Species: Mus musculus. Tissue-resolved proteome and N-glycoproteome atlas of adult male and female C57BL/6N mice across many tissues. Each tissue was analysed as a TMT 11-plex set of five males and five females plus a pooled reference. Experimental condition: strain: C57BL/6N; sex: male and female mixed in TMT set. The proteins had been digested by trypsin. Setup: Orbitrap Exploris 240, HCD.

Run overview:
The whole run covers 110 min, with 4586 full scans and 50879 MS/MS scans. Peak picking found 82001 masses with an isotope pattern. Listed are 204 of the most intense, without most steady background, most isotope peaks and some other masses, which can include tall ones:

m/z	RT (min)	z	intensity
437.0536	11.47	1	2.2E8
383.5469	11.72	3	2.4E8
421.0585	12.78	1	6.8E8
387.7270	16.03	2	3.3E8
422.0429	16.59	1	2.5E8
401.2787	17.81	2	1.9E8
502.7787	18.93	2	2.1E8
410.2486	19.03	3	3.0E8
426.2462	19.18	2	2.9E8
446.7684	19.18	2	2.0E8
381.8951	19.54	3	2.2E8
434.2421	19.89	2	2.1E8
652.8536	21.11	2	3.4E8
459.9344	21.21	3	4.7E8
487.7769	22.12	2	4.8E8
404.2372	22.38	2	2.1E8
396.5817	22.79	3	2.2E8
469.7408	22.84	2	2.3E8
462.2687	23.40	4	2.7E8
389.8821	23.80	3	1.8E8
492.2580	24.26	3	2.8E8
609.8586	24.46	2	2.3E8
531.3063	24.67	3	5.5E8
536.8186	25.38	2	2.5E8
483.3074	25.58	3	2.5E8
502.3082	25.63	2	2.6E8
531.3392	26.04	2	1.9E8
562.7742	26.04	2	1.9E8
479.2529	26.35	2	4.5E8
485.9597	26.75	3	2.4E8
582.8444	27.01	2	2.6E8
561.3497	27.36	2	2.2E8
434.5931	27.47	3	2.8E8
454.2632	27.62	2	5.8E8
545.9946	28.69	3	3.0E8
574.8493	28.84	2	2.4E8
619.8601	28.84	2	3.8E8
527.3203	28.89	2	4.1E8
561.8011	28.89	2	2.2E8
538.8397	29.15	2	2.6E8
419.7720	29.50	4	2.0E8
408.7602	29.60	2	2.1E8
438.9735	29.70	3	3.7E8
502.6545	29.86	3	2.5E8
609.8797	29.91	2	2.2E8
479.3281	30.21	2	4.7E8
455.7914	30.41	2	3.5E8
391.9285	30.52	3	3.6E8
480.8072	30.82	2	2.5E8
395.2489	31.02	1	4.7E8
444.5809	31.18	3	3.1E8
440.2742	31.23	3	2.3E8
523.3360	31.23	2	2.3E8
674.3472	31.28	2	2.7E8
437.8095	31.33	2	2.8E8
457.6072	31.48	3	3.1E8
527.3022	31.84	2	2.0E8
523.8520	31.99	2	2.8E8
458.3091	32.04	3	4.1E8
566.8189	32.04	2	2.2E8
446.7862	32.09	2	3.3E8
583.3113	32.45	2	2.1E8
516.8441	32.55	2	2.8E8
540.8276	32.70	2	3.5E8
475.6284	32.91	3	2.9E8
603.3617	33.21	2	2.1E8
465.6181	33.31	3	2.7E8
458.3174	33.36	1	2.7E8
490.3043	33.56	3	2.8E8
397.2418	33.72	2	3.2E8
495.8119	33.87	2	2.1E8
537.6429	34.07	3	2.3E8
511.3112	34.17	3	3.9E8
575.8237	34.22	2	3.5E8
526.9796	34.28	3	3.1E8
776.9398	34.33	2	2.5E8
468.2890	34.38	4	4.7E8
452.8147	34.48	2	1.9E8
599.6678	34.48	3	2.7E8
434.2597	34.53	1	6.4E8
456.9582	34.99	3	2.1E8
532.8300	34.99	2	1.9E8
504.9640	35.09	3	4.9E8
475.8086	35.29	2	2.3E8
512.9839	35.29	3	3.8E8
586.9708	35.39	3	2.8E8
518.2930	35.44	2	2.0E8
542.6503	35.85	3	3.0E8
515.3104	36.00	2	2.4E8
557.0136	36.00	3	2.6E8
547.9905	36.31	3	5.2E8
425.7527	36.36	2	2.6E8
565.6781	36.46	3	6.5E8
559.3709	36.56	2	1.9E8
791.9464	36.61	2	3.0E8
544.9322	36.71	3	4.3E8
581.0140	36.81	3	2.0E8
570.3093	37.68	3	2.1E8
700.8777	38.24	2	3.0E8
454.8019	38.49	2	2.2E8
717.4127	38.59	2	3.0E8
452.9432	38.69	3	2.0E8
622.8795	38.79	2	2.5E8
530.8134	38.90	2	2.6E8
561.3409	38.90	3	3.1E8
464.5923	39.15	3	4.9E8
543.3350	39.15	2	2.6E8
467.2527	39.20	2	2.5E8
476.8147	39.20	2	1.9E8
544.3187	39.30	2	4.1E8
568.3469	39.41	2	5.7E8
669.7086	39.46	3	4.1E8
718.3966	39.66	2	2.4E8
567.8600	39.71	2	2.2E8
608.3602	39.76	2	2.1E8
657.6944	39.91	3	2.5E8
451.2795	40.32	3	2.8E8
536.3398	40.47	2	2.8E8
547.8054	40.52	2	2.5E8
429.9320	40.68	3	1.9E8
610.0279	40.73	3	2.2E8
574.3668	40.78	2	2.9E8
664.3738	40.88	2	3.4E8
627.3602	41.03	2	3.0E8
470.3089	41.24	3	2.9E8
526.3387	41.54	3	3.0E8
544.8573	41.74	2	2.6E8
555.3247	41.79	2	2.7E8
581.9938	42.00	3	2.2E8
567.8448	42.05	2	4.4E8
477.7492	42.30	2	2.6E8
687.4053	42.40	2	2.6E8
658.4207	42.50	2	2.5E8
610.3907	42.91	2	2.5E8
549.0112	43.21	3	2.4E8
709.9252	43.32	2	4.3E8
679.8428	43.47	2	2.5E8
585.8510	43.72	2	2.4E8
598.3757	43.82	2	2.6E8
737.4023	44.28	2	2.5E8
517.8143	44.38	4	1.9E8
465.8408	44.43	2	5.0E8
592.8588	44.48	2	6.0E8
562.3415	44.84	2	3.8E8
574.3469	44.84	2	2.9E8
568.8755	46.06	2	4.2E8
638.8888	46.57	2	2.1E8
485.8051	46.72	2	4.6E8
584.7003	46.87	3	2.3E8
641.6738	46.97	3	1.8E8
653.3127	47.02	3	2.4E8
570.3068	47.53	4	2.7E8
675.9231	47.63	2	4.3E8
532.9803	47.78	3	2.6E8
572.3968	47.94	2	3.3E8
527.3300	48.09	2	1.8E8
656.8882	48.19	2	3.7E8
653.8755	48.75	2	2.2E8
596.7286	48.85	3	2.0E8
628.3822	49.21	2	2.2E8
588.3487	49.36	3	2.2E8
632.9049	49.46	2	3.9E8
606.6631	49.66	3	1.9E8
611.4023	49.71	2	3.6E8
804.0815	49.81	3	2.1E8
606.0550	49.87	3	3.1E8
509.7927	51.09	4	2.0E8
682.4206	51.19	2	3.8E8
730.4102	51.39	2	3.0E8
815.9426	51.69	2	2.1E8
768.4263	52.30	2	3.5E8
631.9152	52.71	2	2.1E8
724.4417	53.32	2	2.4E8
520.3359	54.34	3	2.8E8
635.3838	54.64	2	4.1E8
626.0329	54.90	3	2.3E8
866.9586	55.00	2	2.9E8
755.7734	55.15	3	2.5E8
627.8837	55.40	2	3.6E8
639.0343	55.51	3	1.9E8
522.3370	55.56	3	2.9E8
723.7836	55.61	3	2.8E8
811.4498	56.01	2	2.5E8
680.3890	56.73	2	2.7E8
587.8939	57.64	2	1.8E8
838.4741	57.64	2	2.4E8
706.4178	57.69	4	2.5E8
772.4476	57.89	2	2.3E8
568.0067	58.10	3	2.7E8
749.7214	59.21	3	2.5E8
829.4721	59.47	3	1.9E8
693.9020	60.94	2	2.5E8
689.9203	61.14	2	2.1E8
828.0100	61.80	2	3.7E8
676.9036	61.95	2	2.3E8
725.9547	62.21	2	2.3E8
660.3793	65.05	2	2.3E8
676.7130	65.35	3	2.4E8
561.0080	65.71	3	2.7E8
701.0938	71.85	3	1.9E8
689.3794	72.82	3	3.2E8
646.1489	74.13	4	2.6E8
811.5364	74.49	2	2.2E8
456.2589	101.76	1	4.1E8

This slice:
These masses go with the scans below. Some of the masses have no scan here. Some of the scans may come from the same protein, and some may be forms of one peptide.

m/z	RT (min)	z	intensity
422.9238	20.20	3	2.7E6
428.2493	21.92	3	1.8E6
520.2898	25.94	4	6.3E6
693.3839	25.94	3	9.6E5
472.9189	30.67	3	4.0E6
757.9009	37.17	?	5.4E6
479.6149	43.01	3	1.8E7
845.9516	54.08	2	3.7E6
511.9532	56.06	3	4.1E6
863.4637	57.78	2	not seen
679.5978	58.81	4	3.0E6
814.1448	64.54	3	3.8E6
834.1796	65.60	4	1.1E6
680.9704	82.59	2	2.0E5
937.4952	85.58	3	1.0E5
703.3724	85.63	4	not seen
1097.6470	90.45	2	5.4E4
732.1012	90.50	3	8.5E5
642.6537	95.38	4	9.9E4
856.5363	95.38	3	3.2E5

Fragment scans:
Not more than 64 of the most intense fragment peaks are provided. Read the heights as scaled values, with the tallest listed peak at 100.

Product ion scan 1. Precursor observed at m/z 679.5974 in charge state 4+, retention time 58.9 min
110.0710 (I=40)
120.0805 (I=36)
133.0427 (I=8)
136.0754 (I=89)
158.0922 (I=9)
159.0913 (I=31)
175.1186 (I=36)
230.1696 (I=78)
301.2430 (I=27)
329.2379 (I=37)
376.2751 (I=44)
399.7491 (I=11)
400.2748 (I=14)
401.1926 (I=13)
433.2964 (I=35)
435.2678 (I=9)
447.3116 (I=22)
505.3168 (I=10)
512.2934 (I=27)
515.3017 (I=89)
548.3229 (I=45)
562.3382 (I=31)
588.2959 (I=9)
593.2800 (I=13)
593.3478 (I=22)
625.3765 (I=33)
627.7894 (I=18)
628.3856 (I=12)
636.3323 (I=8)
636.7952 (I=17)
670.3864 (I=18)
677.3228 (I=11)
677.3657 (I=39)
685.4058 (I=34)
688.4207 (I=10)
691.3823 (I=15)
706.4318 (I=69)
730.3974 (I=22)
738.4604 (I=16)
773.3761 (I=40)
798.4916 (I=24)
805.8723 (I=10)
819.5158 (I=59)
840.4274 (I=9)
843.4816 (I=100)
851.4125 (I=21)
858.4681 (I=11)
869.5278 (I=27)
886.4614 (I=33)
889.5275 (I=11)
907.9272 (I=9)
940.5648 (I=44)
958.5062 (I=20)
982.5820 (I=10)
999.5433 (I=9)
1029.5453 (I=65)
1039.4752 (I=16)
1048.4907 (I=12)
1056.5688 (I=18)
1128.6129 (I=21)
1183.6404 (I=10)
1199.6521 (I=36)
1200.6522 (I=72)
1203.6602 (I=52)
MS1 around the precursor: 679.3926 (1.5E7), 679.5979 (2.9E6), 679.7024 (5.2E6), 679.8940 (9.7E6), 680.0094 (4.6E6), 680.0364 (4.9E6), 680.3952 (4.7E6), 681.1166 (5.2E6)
Peptide: (tmt)-WGYPGEEHSVLTGDGYILSIHR (prob. 90%)
Protein: Lysosomal acid lipase/cholesteryl ester hydrolase (Lipa, Q9Z0M5)
Fragment ions:
110.0710 → imm. H
136.0754 → imm. Y
158.0922 → y1-17
159.0913 → imm. W
175.1186 → y1
230.1696 → whole tag
512.2934 → y4
593.2800 → b8^2
625.3765 → y5
627.7894 → b9-18^2
636.3323 → b3
636.7952 → b9^2
677.3228 → b10-18^2
738.4604 → y6
907.9272 → b15^2
1048.4907 → b7
Probable co-eluting peptide: (tmt)-VADIGLAAWGR, charge 2, m/z 679.39; its peaks: b2 400.2748, b3 515.3017, b4 628.3856, b5 685.4058, y7 730.3974, b6 798.4916, y8 843.4816, b7 869.5278, b8 940.5648, y9 958.5062, y10 1029.5453

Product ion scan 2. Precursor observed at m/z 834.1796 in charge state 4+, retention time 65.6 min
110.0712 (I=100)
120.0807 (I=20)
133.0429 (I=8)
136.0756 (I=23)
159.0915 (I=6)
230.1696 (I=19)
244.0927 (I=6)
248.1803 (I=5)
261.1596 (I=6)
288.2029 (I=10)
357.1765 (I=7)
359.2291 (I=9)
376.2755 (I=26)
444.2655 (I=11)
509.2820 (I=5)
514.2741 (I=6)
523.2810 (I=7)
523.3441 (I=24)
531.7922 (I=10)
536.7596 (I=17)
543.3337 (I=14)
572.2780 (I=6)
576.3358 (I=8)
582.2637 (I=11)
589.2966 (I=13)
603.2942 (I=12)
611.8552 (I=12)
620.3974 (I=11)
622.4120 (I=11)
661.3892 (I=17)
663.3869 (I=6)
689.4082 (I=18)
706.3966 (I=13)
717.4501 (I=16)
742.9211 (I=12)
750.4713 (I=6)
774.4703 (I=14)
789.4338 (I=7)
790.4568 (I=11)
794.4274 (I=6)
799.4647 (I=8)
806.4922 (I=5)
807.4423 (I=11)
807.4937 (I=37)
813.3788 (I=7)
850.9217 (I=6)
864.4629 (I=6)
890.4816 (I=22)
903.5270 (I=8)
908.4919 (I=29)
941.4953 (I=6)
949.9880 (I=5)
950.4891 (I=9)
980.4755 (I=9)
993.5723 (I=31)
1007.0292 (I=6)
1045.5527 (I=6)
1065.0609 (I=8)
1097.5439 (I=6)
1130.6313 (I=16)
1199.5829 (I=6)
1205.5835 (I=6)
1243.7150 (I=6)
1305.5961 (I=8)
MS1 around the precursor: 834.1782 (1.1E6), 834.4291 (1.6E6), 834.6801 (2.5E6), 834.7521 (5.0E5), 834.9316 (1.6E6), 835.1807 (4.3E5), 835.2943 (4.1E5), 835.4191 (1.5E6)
Peptide: (tmt)-VDVYTTHC(cam)PAGTSVQNMLHWGQVFK(tmt) (prob. 99%)
Protein: Lysosomal acid lipase/cholesteryl ester hydrolase (Lipa, Q9Z0M5)
Fragment ions:
110.0712 → imm. H
120.0807 → imm. F
133.0429 → imm. C(cam)
136.0756 → imm. Y
159.0915 → imm. W
230.1696 → whole tag
376.2755 → y1
444.2655 → b2
514.2741 → b7-18^2
523.2810 → b7^2
523.3441 → y2
543.3337 → b3
603.2942 → b8^2
622.4120 → y3
706.3966 → b4
750.4713 → y4
789.4338 → b5-18
807.4423 → b5
807.4937 → y5
890.4816 → b6-18
908.4919 → b6
980.4755 → b16^2
993.5723 → y6
1045.5527 → b7
1065.0609 → y17^2
1130.6313 → y7
1205.5835 → b8
1243.7150 → y8

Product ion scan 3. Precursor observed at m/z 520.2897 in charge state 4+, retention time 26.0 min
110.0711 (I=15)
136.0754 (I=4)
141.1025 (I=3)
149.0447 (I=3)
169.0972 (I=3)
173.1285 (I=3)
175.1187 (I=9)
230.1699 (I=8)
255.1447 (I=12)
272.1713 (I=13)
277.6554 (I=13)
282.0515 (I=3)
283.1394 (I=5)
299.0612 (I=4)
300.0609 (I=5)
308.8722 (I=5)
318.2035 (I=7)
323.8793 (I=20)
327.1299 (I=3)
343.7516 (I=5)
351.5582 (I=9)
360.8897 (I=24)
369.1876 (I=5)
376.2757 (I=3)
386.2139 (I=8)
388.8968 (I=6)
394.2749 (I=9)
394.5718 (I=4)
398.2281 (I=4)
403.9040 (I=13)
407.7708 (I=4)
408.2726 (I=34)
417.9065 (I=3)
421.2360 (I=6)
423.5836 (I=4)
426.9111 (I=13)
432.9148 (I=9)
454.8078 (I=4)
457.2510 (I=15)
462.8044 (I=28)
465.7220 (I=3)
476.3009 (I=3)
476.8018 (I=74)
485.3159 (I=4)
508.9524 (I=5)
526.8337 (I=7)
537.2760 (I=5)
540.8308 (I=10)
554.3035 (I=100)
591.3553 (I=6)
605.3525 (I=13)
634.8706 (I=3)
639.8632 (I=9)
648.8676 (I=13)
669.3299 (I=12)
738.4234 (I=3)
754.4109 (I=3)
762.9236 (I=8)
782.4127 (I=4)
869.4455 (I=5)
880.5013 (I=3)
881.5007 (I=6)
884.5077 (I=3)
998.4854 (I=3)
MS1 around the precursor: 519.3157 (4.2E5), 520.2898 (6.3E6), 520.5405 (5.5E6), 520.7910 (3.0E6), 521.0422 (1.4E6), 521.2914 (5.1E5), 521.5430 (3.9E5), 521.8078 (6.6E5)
Peptide: (tmt)-VK(tmt)EHQESLDPANPR (prob. 99%)
Protein: Cytochrome P450 2C44 (Cyp2c23, E9Q5K4)
Fragment ions:
110.0711 → imm. H
141.1025 → internal PA-28
169.0972 → internal PA
175.1187 → y1
230.1699 → whole tag
255.1447 → y2-17
272.1713 → y2
277.6554 → y5^2
283.1394 → internal PAN
318.2035 → b4^3
343.7516 → b2^2
360.8897 → b5^3
369.1876 → y3-17
386.2139 → y3
403.9040 → b6^3
408.2726 → b3^2
432.9148 → b7^3
457.2510 → y4
476.8018 → b4^2
508.9524 → b9^3
537.2760 → y5-17
540.8308 → b5^2
554.3035 → y5
605.3525 → b6^2
639.8632 → b7-18^2
648.8676 → b7^2
669.3299 → y6
754.4109 → b9-17^2
762.9236 → b9^2
782.4127 → y7
869.4455 → y8
998.4854 → y9

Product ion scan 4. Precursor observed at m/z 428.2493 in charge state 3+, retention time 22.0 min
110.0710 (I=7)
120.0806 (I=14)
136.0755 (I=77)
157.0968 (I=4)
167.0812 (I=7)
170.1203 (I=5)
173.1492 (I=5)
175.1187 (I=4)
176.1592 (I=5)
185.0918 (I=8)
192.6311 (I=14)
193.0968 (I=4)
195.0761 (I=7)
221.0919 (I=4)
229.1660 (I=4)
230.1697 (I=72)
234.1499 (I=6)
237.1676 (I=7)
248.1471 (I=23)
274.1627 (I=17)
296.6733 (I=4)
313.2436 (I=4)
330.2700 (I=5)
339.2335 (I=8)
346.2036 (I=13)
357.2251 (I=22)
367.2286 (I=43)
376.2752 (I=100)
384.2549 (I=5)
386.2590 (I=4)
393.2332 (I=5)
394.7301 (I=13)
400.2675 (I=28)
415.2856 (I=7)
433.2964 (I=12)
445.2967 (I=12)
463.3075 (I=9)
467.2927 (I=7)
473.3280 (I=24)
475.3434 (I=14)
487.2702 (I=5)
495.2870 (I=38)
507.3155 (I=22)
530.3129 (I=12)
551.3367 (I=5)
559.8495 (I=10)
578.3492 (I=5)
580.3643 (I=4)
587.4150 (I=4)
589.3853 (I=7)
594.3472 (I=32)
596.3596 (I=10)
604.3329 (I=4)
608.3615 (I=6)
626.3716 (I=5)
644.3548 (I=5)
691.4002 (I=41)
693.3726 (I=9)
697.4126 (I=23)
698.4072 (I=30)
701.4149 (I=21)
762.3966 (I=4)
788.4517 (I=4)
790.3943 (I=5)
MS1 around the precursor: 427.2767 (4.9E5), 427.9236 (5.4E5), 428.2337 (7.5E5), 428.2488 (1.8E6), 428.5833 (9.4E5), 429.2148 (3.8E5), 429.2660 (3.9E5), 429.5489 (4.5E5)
Peptide: (tmt)-HQPPSMK(tmt) (prob. 99%)
Protein: Cytochrome P450 2C44 (Cyp2c23, E9Q5K4)
Fragment ions:
110.0710 → imm. H
230.1697 → whole tag
248.1471 → b2^2
296.6733 → b3^2
339.2335 → a1
346.2036 → y4^2
367.2286 → b1
376.2752 → y1
394.7301 → y5^2
467.2927 → a2
495.2870 → b2
507.3155 → y2
594.3472 → y3
691.4002 → y4
788.4517 → y5

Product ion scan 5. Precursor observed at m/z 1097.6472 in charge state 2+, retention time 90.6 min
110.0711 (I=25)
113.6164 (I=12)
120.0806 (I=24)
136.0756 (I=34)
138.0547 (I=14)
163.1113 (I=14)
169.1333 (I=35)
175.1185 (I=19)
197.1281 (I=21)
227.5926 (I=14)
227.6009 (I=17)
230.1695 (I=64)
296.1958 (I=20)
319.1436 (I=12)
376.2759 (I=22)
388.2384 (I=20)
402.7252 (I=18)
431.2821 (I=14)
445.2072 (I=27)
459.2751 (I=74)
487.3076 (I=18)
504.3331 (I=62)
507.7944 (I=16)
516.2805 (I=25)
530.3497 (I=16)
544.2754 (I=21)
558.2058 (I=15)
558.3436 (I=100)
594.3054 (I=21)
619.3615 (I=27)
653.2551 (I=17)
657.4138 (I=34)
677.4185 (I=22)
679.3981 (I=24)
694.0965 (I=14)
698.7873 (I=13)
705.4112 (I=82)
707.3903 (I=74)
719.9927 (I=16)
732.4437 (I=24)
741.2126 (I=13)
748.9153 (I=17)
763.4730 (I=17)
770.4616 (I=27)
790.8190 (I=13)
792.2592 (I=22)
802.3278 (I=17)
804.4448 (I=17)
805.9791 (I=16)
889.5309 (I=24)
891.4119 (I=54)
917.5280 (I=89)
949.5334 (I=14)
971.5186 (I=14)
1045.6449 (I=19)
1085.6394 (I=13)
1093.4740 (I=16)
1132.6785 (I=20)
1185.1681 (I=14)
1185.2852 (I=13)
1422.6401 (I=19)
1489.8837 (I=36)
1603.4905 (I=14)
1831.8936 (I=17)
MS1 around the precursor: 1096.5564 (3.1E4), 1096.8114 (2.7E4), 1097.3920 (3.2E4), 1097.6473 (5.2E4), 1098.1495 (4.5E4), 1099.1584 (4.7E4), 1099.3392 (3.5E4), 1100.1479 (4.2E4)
Peptide: (tmt)-GTAVFPFLSSILLDQK(tmt) (prob. 99%)
Protein: Cytochrome P450 2C44 (Cyp2c23, E9Q5K4)
Fragment ions:
120.0806 → imm. F
230.1695 → whole tag
376.2759 → y1
388.2384 → b2
431.2821 → a3
459.2751 → b3
487.3076 → y2-17
504.3331 → y2
530.3497 → a4
558.3436 → b4
619.3615 → y3
677.4185 → a5
705.4112 → b5
732.4437 → y4
949.5334 → b7
1045.6449 → y7
1132.6785 → y8
1489.8837 → y11
Probable co-eluting peptide: (tmt)-YSGGLPLPPSYVPVVLSELSDHMTFAER, charge 3, m/z 1097.57; its peaks: y1 175.1185, b4 594.3054, b5 707.3903, b6 804.4448, y7 891.4119, b7 917.5280, y9 1093.4740

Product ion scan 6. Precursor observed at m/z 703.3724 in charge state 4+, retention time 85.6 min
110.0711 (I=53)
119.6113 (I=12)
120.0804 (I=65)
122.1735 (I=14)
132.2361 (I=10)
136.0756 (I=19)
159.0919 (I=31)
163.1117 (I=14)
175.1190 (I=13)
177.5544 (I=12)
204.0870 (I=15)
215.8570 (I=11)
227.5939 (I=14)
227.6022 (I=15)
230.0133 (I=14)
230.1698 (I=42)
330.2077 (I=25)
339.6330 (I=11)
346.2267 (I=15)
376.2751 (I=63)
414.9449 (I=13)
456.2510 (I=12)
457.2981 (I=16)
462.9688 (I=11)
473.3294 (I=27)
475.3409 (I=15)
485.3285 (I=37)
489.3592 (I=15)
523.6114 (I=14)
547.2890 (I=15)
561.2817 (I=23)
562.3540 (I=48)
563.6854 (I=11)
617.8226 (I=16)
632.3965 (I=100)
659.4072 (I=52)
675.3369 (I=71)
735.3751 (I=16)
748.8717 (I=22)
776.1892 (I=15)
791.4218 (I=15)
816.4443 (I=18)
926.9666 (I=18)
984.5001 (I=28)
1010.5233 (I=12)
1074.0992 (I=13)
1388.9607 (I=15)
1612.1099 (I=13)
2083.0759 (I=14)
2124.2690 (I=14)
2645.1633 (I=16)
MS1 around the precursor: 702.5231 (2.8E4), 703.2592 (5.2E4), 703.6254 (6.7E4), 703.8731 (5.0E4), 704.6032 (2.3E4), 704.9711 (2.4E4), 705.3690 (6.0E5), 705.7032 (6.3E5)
Peptide: (tmt)-NIPEWDHLDFIWGLDAPWK(tmt) (prob. 99%)
Protein: Lysosomal acid lipase/cholesteryl ester hydrolase (Lipa, Q9Z0M5)
Fragment ions:
110.0711 → imm. H
120.0804 → imm. F
159.0919 → imm. W
230.1698 → whole tag
330.2077 → y3^2
376.2751 → y1
457.2981 → b2
561.2817 → b7^2
562.3540 → y2
617.8226 → b8^2
659.4072 → y3
675.3369 → b9^2
748.8717 → b10^2
926.9666 → b13^2
984.5001 → b6

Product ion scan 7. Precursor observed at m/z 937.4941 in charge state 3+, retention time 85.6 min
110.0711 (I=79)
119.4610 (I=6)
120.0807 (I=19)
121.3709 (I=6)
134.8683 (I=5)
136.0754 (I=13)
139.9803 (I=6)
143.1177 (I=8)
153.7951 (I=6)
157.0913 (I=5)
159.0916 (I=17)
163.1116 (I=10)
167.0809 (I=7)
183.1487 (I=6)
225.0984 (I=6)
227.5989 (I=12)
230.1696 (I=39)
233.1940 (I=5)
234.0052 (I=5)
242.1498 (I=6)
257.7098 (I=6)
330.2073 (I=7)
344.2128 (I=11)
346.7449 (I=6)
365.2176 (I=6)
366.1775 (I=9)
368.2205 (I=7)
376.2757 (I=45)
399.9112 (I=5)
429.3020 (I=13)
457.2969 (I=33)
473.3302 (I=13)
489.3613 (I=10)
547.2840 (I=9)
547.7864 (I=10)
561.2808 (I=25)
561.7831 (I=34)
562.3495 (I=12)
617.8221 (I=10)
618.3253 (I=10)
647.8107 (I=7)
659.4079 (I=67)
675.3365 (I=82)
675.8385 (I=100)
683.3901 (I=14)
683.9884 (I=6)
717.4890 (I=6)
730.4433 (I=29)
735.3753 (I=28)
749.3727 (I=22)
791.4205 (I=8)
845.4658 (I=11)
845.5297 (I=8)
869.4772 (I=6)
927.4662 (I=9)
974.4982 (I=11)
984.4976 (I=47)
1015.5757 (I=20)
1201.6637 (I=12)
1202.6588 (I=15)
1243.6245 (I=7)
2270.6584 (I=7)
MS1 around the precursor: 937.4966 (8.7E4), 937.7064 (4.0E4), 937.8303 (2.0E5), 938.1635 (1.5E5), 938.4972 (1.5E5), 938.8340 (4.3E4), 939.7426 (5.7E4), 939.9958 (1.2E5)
Same neutral mass as scan 6, at another charge and at about the same time. Shared peaks include scan 6's b6, b7^2, b8^2, b9^2, y1, y2, y3 and y3^2.
Peptide: (tmt)-NIPEWDHLDFIWGLDAPWK(tmt) (prob. 99%)
Protein: Lysosomal acid lipase/cholesteryl ester hydrolase (Lipa, Q9Z0M5)
Fragment ions:
110.0711 → imm. H
120.0807 → imm. F
159.0916 → imm. W
230.1696 → whole tag
330.2073 → y3^2
344.2128 → b1
366.1775 → internal DHL
376.2757 → y1
429.3020 → a2
457.2969 → b2
561.2808 → b7^2
561.7831 → b7^2 iso1
562.3495 → y2
617.8221 → b8^2
618.3253 → b8^2 iso1
659.4079 → y3
675.3365 → b9^2
675.8385 → b9^2 iso1
683.3901 → b4
730.4433 → y4
845.4658 → y5
869.4772 → b5
974.4982 → b14-18^2
984.4976 → b6
1015.5757 → y7
1201.6637 → y8
1202.6588 → y8 iso1

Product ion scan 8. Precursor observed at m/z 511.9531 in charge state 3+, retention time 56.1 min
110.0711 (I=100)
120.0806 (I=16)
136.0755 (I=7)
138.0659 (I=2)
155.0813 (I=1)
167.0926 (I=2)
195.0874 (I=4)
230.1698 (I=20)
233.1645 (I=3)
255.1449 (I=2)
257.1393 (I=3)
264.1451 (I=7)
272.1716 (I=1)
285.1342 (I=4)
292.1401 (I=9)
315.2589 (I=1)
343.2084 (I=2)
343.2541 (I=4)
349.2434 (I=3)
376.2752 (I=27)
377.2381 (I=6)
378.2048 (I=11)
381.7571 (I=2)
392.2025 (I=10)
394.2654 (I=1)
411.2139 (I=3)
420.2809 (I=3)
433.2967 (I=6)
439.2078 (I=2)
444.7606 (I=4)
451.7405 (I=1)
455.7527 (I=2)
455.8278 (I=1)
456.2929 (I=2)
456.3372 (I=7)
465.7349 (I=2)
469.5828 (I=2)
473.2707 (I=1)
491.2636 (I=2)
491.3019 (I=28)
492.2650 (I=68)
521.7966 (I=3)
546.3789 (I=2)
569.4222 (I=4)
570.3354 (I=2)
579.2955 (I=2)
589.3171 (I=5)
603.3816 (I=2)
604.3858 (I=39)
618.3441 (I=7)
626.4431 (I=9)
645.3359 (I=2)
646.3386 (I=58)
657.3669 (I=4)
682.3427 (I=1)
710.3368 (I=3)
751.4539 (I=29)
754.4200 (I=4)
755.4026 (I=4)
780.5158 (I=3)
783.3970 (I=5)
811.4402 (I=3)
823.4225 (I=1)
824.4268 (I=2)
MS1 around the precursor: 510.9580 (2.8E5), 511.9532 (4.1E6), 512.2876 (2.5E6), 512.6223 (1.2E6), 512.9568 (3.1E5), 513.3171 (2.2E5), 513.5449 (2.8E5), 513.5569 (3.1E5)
Peptide: (tmt)-FDPGHFLDK(tmt) (prob. 99%)
Protein: Cytochrome P450 2C44 (Cyp2c23, E9Q5K4)
Fragment ions:
110.0711 → imm. H
120.0806 → imm. F
155.0813 → internal PG
167.0926 → internal GH-28
195.0874 → internal GH
230.1698 → whole tag
257.1393 → internal HF-28
285.1342 → internal HF
292.1401 → internal PGH
349.2434 → a1
376.2752 → y1
377.2381 → b1
392.2025 → b5^2
439.2078 → internal PGHF
444.7606 → y5^2
465.7349 → b6^2
473.2707 → y6^2
491.3019 → y2
492.2650 → b2
521.7966 → y7^2
589.3171 → b3
604.3858 → y3
618.3441 → a4
646.3386 → b4
751.4539 → y4
755.4026 → a5
783.3970 → b5
Probable co-eluting peptide: (tmt)-LLLGPGPSNLAPR, charge 3, m/z 511.98; its peaks: y2 272.1716, y3 343.2084, y4 456.2929, b2 456.3372, b3 569.4222, y5 570.3354, b4 626.4431, y6 657.3669, y7 754.4200, b6 780.5158, y8 811.4402

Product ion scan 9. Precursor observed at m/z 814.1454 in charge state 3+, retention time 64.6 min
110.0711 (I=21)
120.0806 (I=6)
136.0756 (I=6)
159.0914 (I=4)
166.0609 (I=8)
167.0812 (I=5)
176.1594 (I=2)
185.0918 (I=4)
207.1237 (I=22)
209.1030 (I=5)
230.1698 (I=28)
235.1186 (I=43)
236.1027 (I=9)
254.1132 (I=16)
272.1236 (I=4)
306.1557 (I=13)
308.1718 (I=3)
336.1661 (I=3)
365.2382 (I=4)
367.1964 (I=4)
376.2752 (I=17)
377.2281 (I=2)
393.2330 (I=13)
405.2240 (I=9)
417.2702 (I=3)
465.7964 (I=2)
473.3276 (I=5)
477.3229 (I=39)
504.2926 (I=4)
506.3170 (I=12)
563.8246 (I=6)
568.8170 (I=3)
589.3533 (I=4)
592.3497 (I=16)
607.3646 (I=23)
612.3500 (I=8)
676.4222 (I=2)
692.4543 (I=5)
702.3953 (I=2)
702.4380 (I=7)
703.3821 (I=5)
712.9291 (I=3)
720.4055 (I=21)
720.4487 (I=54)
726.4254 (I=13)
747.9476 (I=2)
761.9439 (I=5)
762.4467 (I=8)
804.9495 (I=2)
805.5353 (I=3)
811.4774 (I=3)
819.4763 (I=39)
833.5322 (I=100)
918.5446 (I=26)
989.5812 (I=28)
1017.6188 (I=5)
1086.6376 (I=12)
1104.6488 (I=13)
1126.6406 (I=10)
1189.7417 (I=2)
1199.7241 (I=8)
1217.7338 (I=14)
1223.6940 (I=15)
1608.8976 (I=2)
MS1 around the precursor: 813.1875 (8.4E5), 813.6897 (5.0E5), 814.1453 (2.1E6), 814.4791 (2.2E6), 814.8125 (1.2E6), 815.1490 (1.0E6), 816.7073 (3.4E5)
Peptide: (tmt)-YITLLPSSLPHAVVQDTK(tmt) (prob. 99%)
Protein: Cytochrome P450 2C44 (Cyp2c23, E9Q5K4)
Fragment ions:
110.0711 → imm. H
136.0756 → imm. Y
167.0812 → internal PS-18
185.0918 → internal PS
207.1237 → internal PH-28
209.1030 → internal HA
230.1698 → whole tag
235.1186 → internal PH
254.1132 → internal PSS-18
272.1236 → internal PSS
306.1557 → internal PHA
308.1718 → internal HAV
365.2382 → a1
376.2752 → y1
393.2330 → b1
405.2240 → internal PHAV
477.3229 → y2
504.2926 → internal PHAVV
506.3170 → b2
563.8246 → y8^2
589.3533 → b3-18
592.3497 → y3
607.3646 → b3
612.3500 → y9^2
692.4543 → a4
702.3953 → y4-18
702.4380 → b4-18
703.3821 → y4-17
720.4055 → y4
720.4487 → b4
726.4254 → b11^2
761.9439 → b12^2
762.4467 → b12^2 iso1
805.5353 → a5
811.4774 → b13^2
819.4763 → y5
833.5322 → b5
918.5446 → y6
989.5812 → y7
1017.6188 → b7
1086.6376 → b8-18
1104.6488 → b8
1126.6406 → y8
1189.7417 → a9
1199.7241 → b9-18
1217.7338 → b9
1223.6940 → y9

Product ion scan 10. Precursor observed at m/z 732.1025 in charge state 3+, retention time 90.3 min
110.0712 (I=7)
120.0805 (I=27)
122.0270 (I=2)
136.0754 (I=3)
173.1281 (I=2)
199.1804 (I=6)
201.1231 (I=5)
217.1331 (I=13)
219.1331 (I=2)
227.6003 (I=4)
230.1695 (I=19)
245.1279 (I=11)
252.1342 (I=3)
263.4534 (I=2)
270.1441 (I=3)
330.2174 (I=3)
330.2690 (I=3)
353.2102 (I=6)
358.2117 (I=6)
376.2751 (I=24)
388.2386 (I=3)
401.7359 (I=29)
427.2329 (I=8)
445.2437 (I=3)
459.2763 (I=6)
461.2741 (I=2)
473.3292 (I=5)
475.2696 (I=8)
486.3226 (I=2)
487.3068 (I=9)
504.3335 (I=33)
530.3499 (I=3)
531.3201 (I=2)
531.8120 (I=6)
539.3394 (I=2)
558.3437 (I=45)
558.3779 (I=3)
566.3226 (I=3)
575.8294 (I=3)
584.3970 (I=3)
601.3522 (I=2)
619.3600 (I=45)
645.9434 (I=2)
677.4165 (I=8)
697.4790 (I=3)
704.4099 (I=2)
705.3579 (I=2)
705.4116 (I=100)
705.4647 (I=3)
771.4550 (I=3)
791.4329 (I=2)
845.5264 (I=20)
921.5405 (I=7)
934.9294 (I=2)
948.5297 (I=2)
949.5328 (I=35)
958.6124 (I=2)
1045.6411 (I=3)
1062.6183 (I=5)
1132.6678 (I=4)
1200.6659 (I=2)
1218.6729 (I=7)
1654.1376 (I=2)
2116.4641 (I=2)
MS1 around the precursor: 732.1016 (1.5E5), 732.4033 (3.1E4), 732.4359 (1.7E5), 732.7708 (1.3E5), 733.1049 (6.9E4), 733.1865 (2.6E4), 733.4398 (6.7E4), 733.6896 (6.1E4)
Same neutral mass as scan 5, at another charge and at about the same time. Recurring here: scan 5's b4, b5, b7, y1, y2, y3, y7 and y8.
Peptide: (tmt)-GTAVFPFLSSILLDQK(tmt) (prob. 99%)
Protein: Cytochrome P450 2C44 (Cyp2c23, E9Q5K4)
Fragment ions:
120.0805 → imm. F
173.1281 → internal LS-28
201.1231 → internal LS
217.1331 → internal FP-28
230.1695 → whole tag
245.1279 → internal FP
358.2117 → y4-17^2
376.2751 → y1
388.2386 → b2
445.2437 → internal PFLS
459.2763 → b3
486.3226 → y2-18
487.3068 → y2-17
504.3335 → y2
530.3499 → a4
558.3437 → b4
601.3522 → y3-18
619.3600 → y3
677.4165 → a5
705.4116 → b5
845.5264 → y5
921.5405 → a7
949.5328 → b7
958.6124 → y6
1045.6411 → y7
1062.6183 → b8
1132.6678 → y8
1218.6729 → b10-18

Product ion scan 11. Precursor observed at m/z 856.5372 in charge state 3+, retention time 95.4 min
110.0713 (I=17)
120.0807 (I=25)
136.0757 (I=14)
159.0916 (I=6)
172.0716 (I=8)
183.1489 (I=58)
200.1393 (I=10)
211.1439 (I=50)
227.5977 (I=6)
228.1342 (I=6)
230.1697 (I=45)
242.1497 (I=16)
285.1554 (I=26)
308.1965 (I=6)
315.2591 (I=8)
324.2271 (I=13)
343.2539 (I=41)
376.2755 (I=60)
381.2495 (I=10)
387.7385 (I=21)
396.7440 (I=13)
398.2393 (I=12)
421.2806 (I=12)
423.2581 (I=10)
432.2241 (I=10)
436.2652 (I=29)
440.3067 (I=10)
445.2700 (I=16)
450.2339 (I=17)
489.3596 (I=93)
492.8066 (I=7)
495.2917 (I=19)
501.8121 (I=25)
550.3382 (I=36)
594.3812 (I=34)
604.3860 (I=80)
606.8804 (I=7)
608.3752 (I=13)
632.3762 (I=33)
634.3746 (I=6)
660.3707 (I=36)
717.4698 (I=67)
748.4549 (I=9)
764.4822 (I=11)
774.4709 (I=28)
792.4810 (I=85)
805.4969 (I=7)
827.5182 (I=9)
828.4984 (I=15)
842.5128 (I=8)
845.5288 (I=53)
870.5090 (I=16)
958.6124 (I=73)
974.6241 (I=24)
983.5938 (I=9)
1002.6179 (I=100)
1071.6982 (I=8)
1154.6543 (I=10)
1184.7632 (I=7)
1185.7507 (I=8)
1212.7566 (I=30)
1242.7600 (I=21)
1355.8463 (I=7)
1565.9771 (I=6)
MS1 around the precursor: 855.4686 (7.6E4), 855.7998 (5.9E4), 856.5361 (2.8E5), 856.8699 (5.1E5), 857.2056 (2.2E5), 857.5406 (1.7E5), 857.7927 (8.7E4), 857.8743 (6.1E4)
Peptide: (tmt)-LPPGPTPLPIIGNILQLDLK(tmt) (prob. 99%)
Protein: Cytochrome P450 2C44 (Cyp2c23, E9Q5K4)
Fragment ions:
172.0716 → internal GN
183.1489 → internal PL-28
200.1393 → internal NI-28
211.1439 → internal PL
228.1342 → internal NI
230.1697 → whole tag
242.1497 → internal LQ
285.1554 → internal IGN
308.1965 → internal PLP
315.2591 → a1
324.2271 → internal LPI
343.2539 → b1
376.2755 → y1
381.2495 → internal PIIG
398.2393 → internal IIGN
421.2806 → internal PLPI
440.3067 → b2
450.2339 → internal PPGPT
489.3596 → y2
495.2917 → internal PIIGN
594.3812 → b4
604.3860 → y3
608.3752 → internal PIIGNI
717.4698 → y4
764.4822 → a6
774.4709 → b6-18
792.4810 → b6
827.5182 → y5-18
828.4984 → y5-17
845.5288 → y5
958.6124 → y6
974.6241 → a8
1002.6179 → b8
1071.6982 → y7
1184.7632 → a10
1212.7566 → b10
1242.7600 → y9
1355.8463 → y10
1565.9771 → y12

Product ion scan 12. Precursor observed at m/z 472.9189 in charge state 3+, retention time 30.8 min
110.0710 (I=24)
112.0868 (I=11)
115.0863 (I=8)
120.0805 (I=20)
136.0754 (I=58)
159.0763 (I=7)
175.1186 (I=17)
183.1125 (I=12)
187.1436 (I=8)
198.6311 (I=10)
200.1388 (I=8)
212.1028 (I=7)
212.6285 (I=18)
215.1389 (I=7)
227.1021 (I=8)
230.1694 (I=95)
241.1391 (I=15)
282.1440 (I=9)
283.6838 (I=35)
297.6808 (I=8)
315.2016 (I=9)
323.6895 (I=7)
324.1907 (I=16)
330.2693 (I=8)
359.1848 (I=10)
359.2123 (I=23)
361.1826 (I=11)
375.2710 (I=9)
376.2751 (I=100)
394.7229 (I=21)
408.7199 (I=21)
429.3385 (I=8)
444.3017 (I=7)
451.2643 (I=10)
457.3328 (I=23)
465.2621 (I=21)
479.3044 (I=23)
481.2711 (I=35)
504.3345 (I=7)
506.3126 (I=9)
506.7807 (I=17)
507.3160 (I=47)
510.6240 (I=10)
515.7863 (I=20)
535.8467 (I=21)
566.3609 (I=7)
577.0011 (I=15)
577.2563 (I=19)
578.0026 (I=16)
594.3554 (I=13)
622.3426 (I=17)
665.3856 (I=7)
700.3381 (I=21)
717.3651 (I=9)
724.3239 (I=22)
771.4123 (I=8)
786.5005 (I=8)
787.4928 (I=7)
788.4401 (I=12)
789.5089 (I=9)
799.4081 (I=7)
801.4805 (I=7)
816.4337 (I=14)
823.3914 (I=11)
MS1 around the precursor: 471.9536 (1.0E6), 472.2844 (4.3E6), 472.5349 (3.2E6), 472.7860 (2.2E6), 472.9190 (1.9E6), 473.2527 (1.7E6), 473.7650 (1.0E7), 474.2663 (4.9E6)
Peptide: (tmt)-GHGIVFSEGER (prob. 99%)
Protein: Cytochrome P450 2C44 (Cyp2c23, E9Q5K4)
Fragment ions:
110.0710 → imm. H
112.0868 → imm. R-17
120.0805 → imm. F
175.1186 → y1
212.6285 → b2^2
230.1694 → whole tag
241.1391 → b3^2
297.6808 → b4^2
361.1826 → y3
481.2711 → b3
566.3609 → a4
577.2563 → y5
594.3554 → b4
724.3239 → y6
823.3914 → y7

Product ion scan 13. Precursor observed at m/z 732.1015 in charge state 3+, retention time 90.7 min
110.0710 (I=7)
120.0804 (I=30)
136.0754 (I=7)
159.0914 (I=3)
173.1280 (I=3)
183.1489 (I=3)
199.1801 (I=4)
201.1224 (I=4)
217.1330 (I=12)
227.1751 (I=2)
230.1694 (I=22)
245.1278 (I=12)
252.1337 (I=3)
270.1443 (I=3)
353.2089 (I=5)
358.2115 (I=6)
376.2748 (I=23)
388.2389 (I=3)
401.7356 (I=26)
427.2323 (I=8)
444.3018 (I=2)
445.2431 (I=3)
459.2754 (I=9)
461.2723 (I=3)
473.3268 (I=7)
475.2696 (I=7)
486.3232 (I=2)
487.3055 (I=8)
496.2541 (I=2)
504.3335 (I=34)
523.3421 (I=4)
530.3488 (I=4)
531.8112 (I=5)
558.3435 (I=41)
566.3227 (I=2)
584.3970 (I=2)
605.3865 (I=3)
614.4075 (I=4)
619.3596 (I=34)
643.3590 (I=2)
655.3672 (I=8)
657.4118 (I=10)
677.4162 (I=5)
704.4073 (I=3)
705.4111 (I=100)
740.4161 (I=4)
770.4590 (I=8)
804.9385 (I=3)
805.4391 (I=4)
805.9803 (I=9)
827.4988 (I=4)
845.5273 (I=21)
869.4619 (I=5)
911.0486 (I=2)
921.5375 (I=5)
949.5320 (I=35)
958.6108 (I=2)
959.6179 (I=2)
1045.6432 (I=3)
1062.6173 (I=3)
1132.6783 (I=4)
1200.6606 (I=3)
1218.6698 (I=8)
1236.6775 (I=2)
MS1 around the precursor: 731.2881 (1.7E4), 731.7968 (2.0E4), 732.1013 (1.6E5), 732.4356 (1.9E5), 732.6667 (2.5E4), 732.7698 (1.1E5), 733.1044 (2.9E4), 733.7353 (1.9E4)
The same neutral mass as scan 5, in a different charge state and at about the same time. Shared peaks include scan 5's b4, b5, b7, y1, y2, y3, y7 and y8.
Peptide: (tmt)-GTAVFPFLSSILLDQK(tmt) (prob. 99%)
Protein: Cytochrome P450 2C44 (Cyp2c23, E9Q5K4)
Fragment ions:
120.0804 → imm. F
173.1280 → internal LS-28
199.1801 → internal IL-28
201.1224 → internal LS
217.1330 → internal FP-28
227.1751 → internal IL
230.1694 → whole tag
245.1278 → internal FP
358.2115 → y4-17^2
376.2748 → y1
388.2389 → b2
445.2431 → internal PFLS
459.2754 → b3
486.3232 → y2-18
487.3055 → y2-17
504.3335 → y2
530.3488 → a4
558.3435 → b4
619.3596 → y3
677.4162 → a5
705.4111 → b5
845.5273 → y5
921.5375 → a7
949.5320 → b7
958.6108 → y6
959.6179 → y6 iso1
1045.6432 → y7
1062.6173 → b8
1132.6783 → y8
1218.6698 → b10-18
1236.6775 → b10

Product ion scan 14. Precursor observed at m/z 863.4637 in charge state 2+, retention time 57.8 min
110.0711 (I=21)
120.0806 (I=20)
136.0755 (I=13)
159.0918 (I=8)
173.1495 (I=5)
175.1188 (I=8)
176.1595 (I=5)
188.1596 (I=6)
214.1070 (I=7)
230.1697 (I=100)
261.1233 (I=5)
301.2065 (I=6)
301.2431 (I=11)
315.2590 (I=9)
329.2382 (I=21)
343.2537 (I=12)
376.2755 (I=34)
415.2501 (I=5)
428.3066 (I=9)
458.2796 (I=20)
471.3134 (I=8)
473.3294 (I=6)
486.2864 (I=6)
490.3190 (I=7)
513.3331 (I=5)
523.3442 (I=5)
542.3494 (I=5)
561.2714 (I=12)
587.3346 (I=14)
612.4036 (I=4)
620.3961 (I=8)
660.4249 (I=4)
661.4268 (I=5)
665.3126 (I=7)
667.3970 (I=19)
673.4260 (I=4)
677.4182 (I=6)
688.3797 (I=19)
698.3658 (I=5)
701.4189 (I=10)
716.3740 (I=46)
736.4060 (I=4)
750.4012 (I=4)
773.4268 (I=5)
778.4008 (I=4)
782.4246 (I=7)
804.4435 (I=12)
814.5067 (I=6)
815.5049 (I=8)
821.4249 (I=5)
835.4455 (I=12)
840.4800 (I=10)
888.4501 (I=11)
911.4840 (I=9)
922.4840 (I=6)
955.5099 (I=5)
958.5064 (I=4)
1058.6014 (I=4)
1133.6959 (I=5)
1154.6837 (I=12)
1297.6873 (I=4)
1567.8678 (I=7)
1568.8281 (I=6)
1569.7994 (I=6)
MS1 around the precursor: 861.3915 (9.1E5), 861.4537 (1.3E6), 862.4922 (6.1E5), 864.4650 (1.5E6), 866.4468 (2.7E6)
Peptide: (tmt)-LQAFDWGSSEK(tmt) (prob. 99%)
Protein: Lysosomal acid lipase/cholesteryl ester hydrolase (Lipa, Q9Z0M5)
Fragment ions:
120.0806 → imm. F
159.0918 → imm. W
230.1697 → whole tag
315.2590 → a1
343.2537 → b1
376.2755 → y1
471.3134 → b2
542.3494 → b3
736.4060 → y5
804.4435 → b5
922.4840 → y6

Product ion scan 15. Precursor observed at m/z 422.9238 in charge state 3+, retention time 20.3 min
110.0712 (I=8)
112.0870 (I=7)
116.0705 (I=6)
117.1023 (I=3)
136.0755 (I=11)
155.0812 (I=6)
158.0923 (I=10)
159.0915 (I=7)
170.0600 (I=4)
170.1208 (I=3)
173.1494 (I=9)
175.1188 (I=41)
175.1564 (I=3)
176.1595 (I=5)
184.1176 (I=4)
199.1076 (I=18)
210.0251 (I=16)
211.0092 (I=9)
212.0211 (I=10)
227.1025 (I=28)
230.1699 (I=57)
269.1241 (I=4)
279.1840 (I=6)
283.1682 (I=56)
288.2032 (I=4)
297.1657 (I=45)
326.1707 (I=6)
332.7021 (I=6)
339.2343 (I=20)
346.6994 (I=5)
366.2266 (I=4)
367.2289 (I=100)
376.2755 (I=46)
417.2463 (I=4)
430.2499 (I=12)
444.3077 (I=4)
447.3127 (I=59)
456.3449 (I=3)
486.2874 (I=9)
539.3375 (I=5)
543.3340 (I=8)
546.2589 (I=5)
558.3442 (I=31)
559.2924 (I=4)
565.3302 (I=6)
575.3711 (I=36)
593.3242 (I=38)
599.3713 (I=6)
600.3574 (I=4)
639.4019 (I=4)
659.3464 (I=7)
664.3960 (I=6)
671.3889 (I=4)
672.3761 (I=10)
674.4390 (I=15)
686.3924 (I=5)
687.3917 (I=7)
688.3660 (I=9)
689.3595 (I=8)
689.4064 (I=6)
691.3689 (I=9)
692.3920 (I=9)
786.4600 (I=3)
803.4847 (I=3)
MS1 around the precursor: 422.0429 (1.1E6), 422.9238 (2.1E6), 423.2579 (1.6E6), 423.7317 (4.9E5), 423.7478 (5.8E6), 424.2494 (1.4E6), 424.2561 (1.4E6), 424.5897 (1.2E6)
Peptide: (tmt)-HPEVQAK(tmt) (prob. 99%)
Protein: Cytochrome P450 2C44 (Cyp2c23, E9Q5K4)
Fragment ions:
110.0712 → imm. H
184.1176 → b1^2
199.1076 → internal PE-28
227.1025 → internal PE
230.1699 → whole tag
297.1657 → b3^2
326.1707 → internal PEV
339.2343 → a1
346.6994 → b4^2
367.2289 → b1
376.2755 → y1
417.2463 → parent-17^3
447.3127 → y2
558.3442 → y3-17
565.3302 → a3
575.3711 → y3
593.3242 → b3
664.3960 → a4
674.4390 → y4
692.3920 → b4
786.4600 → y5-17
803.4847 → y5

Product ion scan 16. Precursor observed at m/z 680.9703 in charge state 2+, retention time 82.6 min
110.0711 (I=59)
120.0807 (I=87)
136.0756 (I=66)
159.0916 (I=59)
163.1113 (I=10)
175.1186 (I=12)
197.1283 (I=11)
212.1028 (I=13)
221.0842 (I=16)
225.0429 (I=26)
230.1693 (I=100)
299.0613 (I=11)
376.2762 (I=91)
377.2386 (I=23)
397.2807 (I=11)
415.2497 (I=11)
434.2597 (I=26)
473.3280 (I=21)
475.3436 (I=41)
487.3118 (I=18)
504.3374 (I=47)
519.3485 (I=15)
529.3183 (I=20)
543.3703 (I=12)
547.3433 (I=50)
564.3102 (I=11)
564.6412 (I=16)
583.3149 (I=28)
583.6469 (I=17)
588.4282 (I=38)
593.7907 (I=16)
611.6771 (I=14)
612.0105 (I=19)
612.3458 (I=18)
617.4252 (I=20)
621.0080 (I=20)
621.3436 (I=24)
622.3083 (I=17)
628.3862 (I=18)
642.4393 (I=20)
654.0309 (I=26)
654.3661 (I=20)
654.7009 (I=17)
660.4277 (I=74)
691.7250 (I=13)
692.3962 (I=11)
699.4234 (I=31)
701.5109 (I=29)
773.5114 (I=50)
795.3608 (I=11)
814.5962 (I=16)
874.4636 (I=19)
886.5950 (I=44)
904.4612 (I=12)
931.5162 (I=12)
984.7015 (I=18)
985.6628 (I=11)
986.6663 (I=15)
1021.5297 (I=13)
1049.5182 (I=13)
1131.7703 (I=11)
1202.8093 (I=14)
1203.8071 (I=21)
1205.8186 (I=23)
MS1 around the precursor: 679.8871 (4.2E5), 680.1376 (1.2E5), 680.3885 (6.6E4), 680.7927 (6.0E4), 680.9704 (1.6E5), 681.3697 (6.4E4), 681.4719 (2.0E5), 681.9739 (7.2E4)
Peptide: (tmt)-FGLLLLVK(tmt) (prob. 99%)
Protein: Cytochrome P450 2C44 (Cyp2c23, E9Q5K4)
Fragment ions:
120.0807 → imm. F
230.1693 → whole tag
376.2762 → y1
377.2386 → b1
397.2807 → internal GLLL
434.2597 → b2
475.3436 → y2
519.3485 → a3
547.3433 → b3
588.4282 → y3
660.4277 → b4
701.5109 → y4
773.5114 → b5
814.5962 → y5
886.5950 → b6
984.7015 → y7
985.6628 → b7

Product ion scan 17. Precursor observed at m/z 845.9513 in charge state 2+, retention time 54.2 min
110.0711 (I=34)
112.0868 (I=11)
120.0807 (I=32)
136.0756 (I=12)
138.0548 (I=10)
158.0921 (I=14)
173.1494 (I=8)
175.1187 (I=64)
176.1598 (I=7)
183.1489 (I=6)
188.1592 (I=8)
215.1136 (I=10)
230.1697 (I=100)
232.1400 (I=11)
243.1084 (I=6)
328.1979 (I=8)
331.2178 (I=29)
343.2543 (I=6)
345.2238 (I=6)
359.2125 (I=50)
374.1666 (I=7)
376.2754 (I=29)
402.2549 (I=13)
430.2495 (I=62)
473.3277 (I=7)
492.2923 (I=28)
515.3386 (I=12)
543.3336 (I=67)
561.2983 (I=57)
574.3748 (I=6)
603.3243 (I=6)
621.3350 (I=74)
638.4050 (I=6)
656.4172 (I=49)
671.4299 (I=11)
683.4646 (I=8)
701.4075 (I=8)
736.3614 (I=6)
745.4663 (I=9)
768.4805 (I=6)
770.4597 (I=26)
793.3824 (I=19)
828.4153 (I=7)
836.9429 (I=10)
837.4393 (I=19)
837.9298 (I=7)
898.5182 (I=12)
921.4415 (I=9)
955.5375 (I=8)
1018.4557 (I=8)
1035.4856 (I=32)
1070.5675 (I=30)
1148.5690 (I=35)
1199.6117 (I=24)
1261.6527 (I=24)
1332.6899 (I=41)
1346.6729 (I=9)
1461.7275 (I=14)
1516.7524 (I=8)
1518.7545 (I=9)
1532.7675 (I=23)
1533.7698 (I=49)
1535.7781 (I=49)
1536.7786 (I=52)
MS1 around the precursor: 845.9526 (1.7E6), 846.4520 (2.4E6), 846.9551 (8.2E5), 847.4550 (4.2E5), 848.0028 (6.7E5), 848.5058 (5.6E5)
Peptide: (tmt)-EALLNQGDEFLGR (prob. 99%)
Protein: Cytochrome P450 2C44 (Cyp2c23, E9Q5K4)
Fragment ions:
112.0868 → imm. R-17
120.0807 → imm. F
158.0921 → y1-17
175.1187 → y1
215.1136 → y2-17
230.1697 → whole tag
232.1400 → y2
243.1084 → internal NQ
328.1979 → y3-17
331.2178 → a1
345.2238 → y3
359.2125 → b1
402.2549 → a2
430.2495 → b2
492.2923 → y4
515.3386 → a3
543.3336 → b3
603.3243 → y5-18
621.3350 → y5
638.4050 → b4-18
656.4172 → b4
736.3614 → y6
770.4597 → b5
793.3824 → y7
836.9429 → parent-18^2
837.4393 → parent-17^2
898.5182 → b6
921.4415 → y8
955.5375 → b7
1018.4557 → y9-17
1035.4856 → y9
1070.5675 → b8
1148.5690 → y10
1199.6117 → b9
1261.6527 → y11
1332.6899 → y12
1346.6729 → b10

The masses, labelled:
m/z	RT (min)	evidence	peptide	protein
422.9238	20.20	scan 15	(tmt)-HPEVQAK(tmt)	Cyp2c23
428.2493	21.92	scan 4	(tmt)-HQPPSMK(tmt)	Cyp2c23
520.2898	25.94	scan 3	(tmt)-VK(tmt)EHQESLDPANPR	Cyp2c23
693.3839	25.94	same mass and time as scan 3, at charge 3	(tmt)-VK(tmt)EHQESLDPANPR	Cyp2c23
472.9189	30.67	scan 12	(tmt)-GHGIVFSEGER	Cyp2c23
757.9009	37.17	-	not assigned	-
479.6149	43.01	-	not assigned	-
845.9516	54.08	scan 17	(tmt)-EALLNQGDEFLGR	Cyp2c23
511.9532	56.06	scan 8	(tmt)-FDPGHFLDK(tmt)	Cyp2c23
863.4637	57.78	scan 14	(tmt)-LQAFDWGSSEK(tmt)	Lipa
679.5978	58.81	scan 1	(tmt)-WGYPGEEHSVLTGDGYILSIHR	Lipa
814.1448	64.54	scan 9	(tmt)-YITLLPSSLPHAVVQDTK(tmt)	Cyp2c23
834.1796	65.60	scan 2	(tmt)-VDVYTTHC(cam)PAGTSVQNMLHWGQVFK(tmt)	Lipa
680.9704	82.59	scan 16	(tmt)-FGLLLLVK(tmt)	Cyp2c23
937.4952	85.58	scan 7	(tmt)-NIPEWDHLDFIWGLDAPWK(tmt)	Lipa
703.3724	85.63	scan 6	(tmt)-NIPEWDHLDFIWGLDAPWK(tmt)	Lipa
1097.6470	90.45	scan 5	(tmt)-GTAVFPFLSSILLDQK(tmt)	Cyp2c23
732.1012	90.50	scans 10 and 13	(tmt)-GTAVFPFLSSILLDQK(tmt)	Cyp2c23
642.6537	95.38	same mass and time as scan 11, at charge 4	(tmt)-LPPGPTPLPIIGNILQLDLK(tmt)	Cyp2c23
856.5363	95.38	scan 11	(tmt)-LPPGPTPLPIIGNILQLDLK(tmt)	Cyp2c23

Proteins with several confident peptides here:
- Scans 1, 2, 6, 7 and 14: 4 peptides of Lysosomal acid lipase/cholesteryl ester hydrolase (Lipa, Q9Z0M5). These scans cover residues 42-63, 275-299, 303-313 and 366-384 of its 397 residues.
- Scans 3, 4, 5, 8, 9, 10, 11, 12, 13, 15, 16 and 17: 10 peptides of Cytochrome P450 2C44 (Cyp2c23, E9Q5K4). These scans cover residues 33-52, 89-101, 113-123, 252-265, 312-326, 338-344, 362-379, 388-403 and 411-419 of its 494 residues.